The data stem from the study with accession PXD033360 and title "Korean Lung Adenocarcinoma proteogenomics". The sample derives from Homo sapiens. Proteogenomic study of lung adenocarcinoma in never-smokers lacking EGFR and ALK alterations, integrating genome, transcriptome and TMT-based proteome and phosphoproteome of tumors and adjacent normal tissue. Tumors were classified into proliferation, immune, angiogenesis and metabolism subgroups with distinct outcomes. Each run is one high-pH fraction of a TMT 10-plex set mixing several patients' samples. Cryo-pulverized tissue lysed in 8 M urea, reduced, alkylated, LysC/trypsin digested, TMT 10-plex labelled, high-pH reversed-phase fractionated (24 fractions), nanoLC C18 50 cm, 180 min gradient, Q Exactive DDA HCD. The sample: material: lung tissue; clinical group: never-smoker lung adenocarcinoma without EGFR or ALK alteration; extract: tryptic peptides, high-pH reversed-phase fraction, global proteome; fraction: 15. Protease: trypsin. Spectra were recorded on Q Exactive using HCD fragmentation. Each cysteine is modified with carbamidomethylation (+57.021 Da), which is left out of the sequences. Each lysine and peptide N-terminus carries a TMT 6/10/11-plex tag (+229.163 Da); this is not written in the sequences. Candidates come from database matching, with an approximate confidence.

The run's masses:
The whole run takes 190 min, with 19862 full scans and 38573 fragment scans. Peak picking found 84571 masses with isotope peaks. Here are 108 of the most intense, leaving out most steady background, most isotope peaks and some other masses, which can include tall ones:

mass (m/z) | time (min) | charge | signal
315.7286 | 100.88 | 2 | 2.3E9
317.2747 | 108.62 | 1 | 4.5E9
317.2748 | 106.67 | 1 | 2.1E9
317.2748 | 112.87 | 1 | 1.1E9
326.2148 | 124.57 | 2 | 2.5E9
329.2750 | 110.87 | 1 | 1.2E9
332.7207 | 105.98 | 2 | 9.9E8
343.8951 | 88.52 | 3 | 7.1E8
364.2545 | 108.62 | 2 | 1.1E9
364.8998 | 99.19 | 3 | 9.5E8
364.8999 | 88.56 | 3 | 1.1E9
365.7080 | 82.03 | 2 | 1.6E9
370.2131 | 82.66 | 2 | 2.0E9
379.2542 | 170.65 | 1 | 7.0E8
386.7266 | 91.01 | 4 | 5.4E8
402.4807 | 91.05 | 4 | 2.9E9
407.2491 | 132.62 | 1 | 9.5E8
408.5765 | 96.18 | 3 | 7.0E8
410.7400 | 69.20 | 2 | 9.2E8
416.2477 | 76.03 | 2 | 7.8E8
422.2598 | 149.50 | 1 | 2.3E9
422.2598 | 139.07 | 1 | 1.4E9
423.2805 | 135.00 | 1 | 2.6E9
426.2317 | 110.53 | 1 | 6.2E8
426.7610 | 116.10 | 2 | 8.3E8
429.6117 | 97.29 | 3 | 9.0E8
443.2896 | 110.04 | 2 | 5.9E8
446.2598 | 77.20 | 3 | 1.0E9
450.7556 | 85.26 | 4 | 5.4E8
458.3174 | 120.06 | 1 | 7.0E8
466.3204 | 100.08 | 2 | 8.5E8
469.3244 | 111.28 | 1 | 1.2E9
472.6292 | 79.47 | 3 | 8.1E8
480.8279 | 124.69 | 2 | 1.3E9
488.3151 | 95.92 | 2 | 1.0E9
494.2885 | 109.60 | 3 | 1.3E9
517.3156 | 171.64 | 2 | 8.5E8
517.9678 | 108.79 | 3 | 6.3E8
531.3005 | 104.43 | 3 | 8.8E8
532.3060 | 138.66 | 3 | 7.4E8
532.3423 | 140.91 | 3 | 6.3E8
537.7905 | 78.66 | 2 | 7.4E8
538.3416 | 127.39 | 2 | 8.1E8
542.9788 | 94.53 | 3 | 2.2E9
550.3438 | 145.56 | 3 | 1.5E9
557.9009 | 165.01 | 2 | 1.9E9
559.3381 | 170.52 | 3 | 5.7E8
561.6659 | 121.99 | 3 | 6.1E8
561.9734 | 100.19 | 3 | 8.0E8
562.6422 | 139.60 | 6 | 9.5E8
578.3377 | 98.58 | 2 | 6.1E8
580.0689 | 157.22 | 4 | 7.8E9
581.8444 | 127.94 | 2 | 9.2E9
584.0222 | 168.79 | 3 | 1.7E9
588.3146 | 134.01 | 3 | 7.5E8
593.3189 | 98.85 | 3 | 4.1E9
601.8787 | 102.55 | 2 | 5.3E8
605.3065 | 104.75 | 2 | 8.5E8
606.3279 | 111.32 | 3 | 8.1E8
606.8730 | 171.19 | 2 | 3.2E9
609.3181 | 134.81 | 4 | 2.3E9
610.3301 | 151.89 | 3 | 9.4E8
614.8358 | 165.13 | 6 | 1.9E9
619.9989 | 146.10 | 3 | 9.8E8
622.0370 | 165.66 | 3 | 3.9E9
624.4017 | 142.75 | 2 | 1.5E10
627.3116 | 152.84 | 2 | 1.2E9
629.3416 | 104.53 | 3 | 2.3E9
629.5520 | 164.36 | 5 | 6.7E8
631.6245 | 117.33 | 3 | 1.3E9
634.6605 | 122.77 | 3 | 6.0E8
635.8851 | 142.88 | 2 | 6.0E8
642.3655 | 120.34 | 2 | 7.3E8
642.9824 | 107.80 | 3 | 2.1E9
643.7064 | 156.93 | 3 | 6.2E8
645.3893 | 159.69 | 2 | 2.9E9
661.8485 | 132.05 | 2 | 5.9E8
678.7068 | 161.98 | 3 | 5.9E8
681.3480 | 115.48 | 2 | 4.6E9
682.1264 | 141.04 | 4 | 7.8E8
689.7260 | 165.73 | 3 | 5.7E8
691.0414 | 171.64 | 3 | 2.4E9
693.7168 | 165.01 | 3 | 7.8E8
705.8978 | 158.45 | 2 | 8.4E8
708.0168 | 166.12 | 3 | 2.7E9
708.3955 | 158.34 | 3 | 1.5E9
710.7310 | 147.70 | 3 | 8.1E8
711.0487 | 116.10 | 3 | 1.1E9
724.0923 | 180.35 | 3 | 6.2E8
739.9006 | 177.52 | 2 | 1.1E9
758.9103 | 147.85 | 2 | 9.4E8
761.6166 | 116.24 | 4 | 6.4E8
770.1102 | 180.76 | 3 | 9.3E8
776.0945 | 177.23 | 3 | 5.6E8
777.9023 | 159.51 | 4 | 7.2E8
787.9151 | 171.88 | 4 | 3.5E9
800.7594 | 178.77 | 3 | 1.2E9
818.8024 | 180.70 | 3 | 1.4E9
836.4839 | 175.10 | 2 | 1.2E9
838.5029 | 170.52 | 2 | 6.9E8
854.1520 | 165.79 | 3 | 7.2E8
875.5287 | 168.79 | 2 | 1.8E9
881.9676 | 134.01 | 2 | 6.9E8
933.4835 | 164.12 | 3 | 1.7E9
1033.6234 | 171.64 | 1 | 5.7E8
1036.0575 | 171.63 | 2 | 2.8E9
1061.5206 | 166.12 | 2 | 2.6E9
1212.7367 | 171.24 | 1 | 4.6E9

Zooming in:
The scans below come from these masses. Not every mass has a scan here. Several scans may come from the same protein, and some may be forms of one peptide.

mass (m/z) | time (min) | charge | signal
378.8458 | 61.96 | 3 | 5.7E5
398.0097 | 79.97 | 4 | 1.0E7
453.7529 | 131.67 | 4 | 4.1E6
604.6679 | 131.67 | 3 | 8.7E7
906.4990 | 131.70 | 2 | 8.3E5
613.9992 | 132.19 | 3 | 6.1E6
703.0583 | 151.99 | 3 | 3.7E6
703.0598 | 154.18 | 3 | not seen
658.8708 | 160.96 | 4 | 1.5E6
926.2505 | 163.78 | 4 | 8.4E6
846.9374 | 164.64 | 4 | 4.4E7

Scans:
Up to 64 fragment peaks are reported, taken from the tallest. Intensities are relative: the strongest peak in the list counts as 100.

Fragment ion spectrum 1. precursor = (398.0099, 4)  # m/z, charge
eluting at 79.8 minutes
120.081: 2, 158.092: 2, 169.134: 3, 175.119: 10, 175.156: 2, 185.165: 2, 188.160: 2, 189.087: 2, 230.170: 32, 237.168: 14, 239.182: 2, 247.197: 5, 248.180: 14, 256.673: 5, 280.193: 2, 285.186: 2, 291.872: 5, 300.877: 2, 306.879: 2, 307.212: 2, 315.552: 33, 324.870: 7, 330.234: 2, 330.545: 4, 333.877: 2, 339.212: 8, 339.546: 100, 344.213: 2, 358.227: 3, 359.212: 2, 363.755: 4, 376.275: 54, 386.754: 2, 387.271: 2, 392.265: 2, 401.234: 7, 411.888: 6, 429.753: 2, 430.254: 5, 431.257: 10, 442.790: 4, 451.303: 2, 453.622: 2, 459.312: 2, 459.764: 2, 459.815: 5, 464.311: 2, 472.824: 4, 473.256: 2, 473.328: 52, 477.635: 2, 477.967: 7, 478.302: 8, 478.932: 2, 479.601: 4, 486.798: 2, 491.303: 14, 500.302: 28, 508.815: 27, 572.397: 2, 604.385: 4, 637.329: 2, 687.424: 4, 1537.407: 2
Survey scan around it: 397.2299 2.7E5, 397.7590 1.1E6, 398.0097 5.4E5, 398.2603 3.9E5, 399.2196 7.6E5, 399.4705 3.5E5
Putative peptide: RKGTDVPK selected as M+1 (prob. 0.95)
Source protein: Annexin A2 (ANXA2, P07355) (or a close relative)
Assigned peaks: tag ion at 230.170; y2++ at 237.168; b5+++ at 339.546; y4++ at 344.213; b2-NH3++ at 363.755; y1+ at 376.275; b3-NH3++ at 392.265; b4-NH3++ at 442.790; b4++ at 451.303; y2+ at 473.328; b5-NH3++ at 500.302; b5++ at 508.815; y3+ at 572.397; y4+ at 687.424

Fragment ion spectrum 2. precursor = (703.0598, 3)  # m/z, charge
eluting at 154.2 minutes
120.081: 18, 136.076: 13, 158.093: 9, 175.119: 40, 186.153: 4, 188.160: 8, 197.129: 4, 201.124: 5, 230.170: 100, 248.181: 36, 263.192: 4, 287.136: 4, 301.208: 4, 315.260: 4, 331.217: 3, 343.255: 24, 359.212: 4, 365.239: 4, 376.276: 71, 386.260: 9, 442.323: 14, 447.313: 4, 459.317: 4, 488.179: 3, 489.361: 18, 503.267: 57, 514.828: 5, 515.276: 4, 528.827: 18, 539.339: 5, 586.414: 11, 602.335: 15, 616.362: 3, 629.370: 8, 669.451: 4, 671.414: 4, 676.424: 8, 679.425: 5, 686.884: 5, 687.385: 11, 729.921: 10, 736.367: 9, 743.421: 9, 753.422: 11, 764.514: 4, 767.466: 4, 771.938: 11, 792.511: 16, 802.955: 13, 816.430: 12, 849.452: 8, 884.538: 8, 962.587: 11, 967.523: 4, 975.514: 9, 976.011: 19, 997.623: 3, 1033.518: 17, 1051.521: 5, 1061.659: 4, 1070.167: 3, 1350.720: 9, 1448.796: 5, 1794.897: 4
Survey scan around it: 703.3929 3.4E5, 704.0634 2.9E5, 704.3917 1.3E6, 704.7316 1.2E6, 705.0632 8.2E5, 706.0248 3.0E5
Putative peptide: GTDVPKW(ox)ISIMTER (prob. 0.90)
Source protein: Annexin A2 (ANXA2, P07355) (or a close relative)
Assigned peaks: y1-NH3+ at 158.093; y1+ at 175.119; tag ion at 230.170; y2-NH3+ at 287.136; b3+ at 503.267; b6++ at 528.827; b4+ at 602.335; b9++ at 729.921; y6+ at 736.367; y10++ at 753.422; y11++ at 802.955; y7+ at 849.452; y8-H2O+ at 1033.518; y8+ at 1051.521

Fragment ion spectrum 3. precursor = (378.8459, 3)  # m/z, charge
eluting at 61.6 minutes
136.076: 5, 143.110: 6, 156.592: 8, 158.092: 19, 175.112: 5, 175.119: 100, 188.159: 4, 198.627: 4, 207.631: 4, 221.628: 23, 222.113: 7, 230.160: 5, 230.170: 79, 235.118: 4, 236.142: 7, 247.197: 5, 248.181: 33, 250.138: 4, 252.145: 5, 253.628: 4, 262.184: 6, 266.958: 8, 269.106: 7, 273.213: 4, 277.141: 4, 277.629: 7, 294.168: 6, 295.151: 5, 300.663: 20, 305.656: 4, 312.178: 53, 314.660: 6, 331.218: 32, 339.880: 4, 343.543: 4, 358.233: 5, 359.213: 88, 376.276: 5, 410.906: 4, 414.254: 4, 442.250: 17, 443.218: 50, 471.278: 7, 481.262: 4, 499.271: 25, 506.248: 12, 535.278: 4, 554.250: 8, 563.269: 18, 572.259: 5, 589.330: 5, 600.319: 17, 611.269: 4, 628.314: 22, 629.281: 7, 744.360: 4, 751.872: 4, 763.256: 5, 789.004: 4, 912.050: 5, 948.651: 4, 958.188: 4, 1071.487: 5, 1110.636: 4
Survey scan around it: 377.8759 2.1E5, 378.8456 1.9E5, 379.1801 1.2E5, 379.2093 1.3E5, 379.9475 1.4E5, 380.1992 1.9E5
Putative peptide: EM(ox)GEMHR (prob. 0.99)
Source protein: Epithelial cell adhesion molecule (EPCAM, P16422)
Assigned peaks: y2++ at 156.592; y1-NH3+ at 158.092; y1+ at 175.119; y3++ at 222.113; tag ion at 230.170; int(MH) at 269.106; y4-H2O++ at 277.629; y2-H2O+ at 294.168; y2-NH3+ at 295.151; y2+ at 312.178; a1+ at 331.218; b1+ at 359.213; b2-CH4SO+ at 442.250; y3+ at 443.218; b3-CH4SO+ at 499.271; b2+ at 506.248; a3+ at 535.278; y4-H2O+ at 554.250; b3+ at 563.269; y4+ at 572.259; y5-H2O+ at 611.269; b4-CH4SO+ at 628.314; y5+ at 629.281

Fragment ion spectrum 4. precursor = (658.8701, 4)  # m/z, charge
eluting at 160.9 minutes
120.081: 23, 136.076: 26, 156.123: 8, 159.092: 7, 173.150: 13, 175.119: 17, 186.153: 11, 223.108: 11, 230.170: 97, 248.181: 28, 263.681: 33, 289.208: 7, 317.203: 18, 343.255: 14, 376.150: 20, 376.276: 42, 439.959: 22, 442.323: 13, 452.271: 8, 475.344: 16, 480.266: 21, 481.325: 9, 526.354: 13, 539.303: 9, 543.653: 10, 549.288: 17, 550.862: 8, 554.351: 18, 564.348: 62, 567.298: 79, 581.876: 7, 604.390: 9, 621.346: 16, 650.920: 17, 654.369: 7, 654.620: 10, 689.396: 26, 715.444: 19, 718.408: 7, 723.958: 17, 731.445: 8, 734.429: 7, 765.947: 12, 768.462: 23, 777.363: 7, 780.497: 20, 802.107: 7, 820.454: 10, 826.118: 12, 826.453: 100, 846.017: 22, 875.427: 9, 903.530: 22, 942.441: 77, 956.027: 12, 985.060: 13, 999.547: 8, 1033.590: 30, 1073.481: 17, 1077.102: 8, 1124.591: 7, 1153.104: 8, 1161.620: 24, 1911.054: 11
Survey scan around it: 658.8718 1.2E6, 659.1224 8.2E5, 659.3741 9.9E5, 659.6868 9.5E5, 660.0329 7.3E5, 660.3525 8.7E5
Putative peptide: SYSPYDMLESIRKEVK (prob. 0.99)
Source protein: Annexin A2 (ANXA2, P07355) (or a close relative)
Assigned peaks: imm(Y) at 136.076; tag ion at 230.170; a1+ at 289.208; b1+ at 317.203; int(PYD) at 376.150; y1+ at 376.276; y7+++ at 439.959; a2+ at 452.271; y2+ at 475.344; b2+ at 480.266; y4++ at 481.325; a3+ at 539.303; b3-H2O+ at 549.288; y5-NH3++ at 550.862; y10+++ at 564.348; b3+ at 567.298; y3+ at 604.390; y7-NH3++ at 650.920; p-H2O++++ at 654.369; p-NH3++++ at 654.620; y13+++ at 689.396; y8-NH3++ at 715.444; y14+++ at 718.408; y8++ at 723.958; y9++ at 780.497; y10++ at 846.017; y11++ at 903.530; b6+ at 942.441; y12++ at 985.060; y13++ at 1033.590; b7+ at 1073.481; y14++ at 1077.102

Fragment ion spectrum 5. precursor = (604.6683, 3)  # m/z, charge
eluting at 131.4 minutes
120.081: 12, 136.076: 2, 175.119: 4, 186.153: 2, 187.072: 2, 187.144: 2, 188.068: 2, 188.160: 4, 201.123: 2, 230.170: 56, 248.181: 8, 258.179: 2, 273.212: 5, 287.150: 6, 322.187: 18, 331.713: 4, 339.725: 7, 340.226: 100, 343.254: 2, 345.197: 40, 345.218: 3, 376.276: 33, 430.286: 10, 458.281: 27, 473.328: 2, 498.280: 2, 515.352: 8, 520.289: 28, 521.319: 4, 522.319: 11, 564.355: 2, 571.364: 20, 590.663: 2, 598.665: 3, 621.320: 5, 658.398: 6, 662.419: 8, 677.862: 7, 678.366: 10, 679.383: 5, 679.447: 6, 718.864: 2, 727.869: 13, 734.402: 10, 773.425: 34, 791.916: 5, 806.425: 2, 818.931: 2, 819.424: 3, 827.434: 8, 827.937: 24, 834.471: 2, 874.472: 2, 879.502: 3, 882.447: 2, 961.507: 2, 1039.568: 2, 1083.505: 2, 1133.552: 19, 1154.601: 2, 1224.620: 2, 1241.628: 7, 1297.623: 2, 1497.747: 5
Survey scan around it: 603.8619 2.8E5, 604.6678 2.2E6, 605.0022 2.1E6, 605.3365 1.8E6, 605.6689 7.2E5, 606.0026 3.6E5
Putative peptide: DIISDTSGDFRK (prob. 0.99)
Source protein: Annexin A2 (ANXA2, P07355) (or a close relative)
Assigned peaks: imm(F) at 120.081; int(IS) at 201.123; tag ion at 230.170; y2-NH3++ at 258.179; y3-NH3++ at 331.713; y3++ at 340.226; b1+ at 345.197; y1+ at 376.276; a2+ at 430.286; b2+ at 458.281; y2-NH3+ at 515.352; y7++ at 520.289; b3+ at 571.364; p-H2O+++ at 598.665; y9++ at 621.320; b4+ at 658.398; y3-NH3+ at 662.419; y10++ at 677.862; y10++ M+1 at 678.366; y3+ at 679.447; b11++ at 718.864; y11++ at 734.402; b5+ at 773.425; y5-NH3+ at 834.471; b6+ at 874.472; b7+ at 961.507; y7+ at 1039.568; b9+ at 1133.552; y8+ at 1154.601; y9+ at 1241.628

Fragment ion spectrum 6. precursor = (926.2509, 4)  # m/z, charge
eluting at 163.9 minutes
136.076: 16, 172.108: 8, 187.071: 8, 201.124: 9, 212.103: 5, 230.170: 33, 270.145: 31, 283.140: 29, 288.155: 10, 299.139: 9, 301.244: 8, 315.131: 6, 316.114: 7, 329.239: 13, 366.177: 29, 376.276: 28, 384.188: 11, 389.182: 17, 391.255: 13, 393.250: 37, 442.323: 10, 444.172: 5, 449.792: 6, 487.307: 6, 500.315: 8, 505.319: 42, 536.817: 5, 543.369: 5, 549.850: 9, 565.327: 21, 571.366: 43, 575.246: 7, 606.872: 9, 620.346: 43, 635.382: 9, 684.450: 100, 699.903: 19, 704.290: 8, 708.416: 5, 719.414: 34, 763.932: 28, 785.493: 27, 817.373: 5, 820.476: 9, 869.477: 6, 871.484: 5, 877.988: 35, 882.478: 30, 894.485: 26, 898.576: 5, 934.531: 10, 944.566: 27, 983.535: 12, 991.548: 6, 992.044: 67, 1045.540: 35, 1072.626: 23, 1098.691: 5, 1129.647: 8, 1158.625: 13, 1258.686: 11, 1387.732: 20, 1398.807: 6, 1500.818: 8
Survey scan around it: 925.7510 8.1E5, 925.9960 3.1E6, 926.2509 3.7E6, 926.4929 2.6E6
Putative peptide: KMDLTVNGEQLDLDP(ox)GQTLIYYVDEK selected as M+1 (prob. 0.45); KM(ox)DLTVNGEQLDLDPGQTLIYYVDEK selected as M+1 (prob. 0.30); KM(ox)DLTVN(deam)GEQLDLDPGQTLIYYVDEK (prob. 0.10)
Source protein: Epithelial cell adhesion molecule (EPCAM, P16422)
Assigned peaks, assuming the first: imm(Y) at 136.076; tag ion at 230.170; int(GEQ) at 315.131; y1+ at 376.276; y2-H2O+ at 487.307; y2+ at 505.319; y3+ at 620.346; y4+ at 719.414; y5+ at 882.478; y6+ at 1045.540; y7+ at 1158.625; y10+ at 1500.818

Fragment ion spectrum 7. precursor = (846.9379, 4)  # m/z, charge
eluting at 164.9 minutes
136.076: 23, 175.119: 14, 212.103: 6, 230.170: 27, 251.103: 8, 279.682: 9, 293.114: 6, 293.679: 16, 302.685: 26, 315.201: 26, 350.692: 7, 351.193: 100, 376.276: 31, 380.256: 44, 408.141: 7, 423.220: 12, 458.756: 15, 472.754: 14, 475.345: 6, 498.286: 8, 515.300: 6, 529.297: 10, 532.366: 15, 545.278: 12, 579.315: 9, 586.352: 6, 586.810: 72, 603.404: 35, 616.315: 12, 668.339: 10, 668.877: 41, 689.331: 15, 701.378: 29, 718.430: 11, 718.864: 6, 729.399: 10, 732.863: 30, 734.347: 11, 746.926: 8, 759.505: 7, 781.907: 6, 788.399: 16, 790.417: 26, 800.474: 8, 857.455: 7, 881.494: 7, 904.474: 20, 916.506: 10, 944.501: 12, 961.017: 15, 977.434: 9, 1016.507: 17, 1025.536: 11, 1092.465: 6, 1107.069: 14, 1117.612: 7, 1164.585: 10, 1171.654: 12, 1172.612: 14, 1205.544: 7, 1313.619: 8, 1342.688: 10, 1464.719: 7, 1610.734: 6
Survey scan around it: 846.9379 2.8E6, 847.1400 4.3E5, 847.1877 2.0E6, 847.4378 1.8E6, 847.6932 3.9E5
Putative peptide: RAEDGSVIDYELIDQDARDLYDAGVK (prob. 0.99)
Source protein: Annexin A2 (ANXA2, P07355)
Assigned peaks: imm(Y) at 136.076; tag ion at 230.170; int(YE) at 293.114; b3++ at 293.679; b4++ at 351.193; y1+ at 376.276; int(DYE) at 408.141; b6++ at 423.220; b7++ at 472.754; y2+ at 475.345; b8++ at 529.297; y3+ at 532.366; b3+ at 586.352; b9++ at 586.810; y4+ at 603.404; b10++ at 668.339; y10++ at 668.877; b4+ at 701.378; y5+ at 718.430; b11++ at 732.863; y12-NH3++ at 781.907; y12++ at 790.417; y6+ at 881.494; y14++ at 904.474; a7+ at 916.506; b7+ at 944.501; y15++ at 961.017; y16++ at 1025.536; y17++ at 1107.069; y18++ at 1164.585; b9+ at 1172.612; y22++ at 1342.688; b11+ at 1464.719

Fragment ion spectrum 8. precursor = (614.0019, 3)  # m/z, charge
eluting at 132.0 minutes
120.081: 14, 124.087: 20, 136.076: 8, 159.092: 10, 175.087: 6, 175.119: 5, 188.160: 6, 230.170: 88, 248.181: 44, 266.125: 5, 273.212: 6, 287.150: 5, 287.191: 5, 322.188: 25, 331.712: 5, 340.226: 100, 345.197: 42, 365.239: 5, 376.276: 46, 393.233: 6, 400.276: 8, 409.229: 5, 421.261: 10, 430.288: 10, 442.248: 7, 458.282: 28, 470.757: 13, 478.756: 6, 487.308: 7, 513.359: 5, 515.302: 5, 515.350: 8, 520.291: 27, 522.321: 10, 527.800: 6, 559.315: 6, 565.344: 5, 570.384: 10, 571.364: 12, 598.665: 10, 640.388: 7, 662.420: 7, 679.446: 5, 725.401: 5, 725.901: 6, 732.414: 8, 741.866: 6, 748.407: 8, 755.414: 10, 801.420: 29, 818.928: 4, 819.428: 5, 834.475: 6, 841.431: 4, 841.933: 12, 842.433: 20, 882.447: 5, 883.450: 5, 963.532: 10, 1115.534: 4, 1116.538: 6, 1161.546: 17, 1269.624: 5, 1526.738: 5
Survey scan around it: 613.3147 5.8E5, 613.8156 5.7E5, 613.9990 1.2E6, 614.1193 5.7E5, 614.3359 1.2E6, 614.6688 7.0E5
Compared with scan 5, the neutral mass is about 28.00 Da heavier. The peaks in common include scan 5's b1+, b2+, b3+, y1+, y3+, y3++ and y7++. Shifted by that mass, divided by the ion's charge: that scan's b5+ to 801.420, b9+ to 1161.546, y9+ to 1269.624, y11++ to 748.407.
Putative peptide: DIIS(fo)DTSGDFRK (prob. 0.70)
Source protein: Annexin A2 (ANXA2, P07355) (or a close relative), if the peptide is right
Assigned peaks: imm(F) at 120.081; tag ion at 230.170; y3-NH3++ at 331.712; y3++ at 340.226; b1+ at 345.197; y1+ at 376.276; a2+ at 430.288; b2+ at 458.282; y2-NH3+ at 515.350; y7++ at 520.291; b3+ at 571.364; y3-NH3+ at 662.420; y3+ at 679.446; y11++ at 748.407; b5+ at 801.420; y5-NH3+ at 834.475; b9+ at 1161.546; y9+ at 1269.624

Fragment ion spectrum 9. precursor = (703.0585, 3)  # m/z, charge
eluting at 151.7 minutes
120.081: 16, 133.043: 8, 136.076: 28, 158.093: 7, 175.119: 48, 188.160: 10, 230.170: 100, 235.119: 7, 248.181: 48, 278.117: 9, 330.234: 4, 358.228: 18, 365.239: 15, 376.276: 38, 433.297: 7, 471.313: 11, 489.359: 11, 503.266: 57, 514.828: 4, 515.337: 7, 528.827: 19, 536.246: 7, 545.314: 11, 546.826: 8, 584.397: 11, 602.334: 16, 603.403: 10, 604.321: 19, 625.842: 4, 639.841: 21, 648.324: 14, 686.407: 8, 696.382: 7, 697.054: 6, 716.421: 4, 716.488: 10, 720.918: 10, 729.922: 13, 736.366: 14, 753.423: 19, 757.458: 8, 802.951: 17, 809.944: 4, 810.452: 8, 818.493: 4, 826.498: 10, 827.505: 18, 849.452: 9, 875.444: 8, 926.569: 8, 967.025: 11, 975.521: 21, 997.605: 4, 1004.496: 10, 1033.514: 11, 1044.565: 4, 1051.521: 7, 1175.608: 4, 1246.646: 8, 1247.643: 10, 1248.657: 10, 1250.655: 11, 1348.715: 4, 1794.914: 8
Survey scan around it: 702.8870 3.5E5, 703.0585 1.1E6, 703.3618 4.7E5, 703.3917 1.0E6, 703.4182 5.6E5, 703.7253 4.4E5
The same precursor as scan 2, but 2 min earlier. The peaks in common include that scan's b6++, b9++, y1+, y6+, y7+, y8+, y10++ and y11++.
Putative peptide: GTDVPKW(ox)ISIMTER (prob. 0.90)
Source protein: Annexin A2 (ANXA2, P07355) (or a close relative)
Assigned peaks: y1-NH3+ at 158.093; y1+ at 175.119; tag ion at 230.170; b3+ at 503.266; b6++ at 528.827; y4+ at 536.246; b4+ at 602.334; b8++ at 686.407; y9-NH3++ at 696.382; p-H2O+++ at 697.054; b9-H2O++ at 720.918; b9++ at 729.922; y6+ at 736.366; y10++ at 753.423; y11++ at 802.951; y7+ at 849.452; b13++ at 967.025; y8-H2O+ at 1033.514; y8+ at 1051.521

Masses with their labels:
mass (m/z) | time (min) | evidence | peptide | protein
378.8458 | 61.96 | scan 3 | EM(ox)GEMHR | EPCAM
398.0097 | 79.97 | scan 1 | RKGTDVPK selected as M+1 | ANXA2 (or a close relative)
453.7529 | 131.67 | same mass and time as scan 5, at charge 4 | DIISDTSGDFRK | ANXA2 (or a close relative)
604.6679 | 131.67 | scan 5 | DIISDTSGDFRK | ANXA2 (or a close relative)
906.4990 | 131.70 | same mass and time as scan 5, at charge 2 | DIISDTSGDFRK | ANXA2 (or a close relative)
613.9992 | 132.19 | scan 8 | DIIS(fo)DTSGDFRK (uncertain) | ANXA2 (or a close relative), if the peptide is right
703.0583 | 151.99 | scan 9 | GTDVPKW(ox)ISIMTER | ANXA2 (or a close relative)
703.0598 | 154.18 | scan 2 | GTDVPKW(ox)ISIMTER | ANXA2 (or a close relative)
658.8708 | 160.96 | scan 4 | SYSPYDMLESIRKEVK | ANXA2 (or a close relative)
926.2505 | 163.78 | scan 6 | KMDLTVNGEQLDLDP(ox)GQTLIYYVDEK selected as M+1 (modification uncertain) | EPCAM
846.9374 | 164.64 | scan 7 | RAEDGSVIDYELIDQDARDLYDAGVK | ANXA2

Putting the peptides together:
- Scans 1, 2, 4, 5, 7 and 9: 5 peptides of Annexin A2 (ANXA2, P07355). These scans cover residues 158-169, 179-220 and 234-249 of its 339 residues. 4 of the peptides could also come from a close relative. Scan 8 may belong here too.
- Scans 3 and 6: 2 peptides of Epithelial cell adhesion molecule (EPCAM, P16422). These scans cover residues 230-255 and 304-310 of its 314 residues.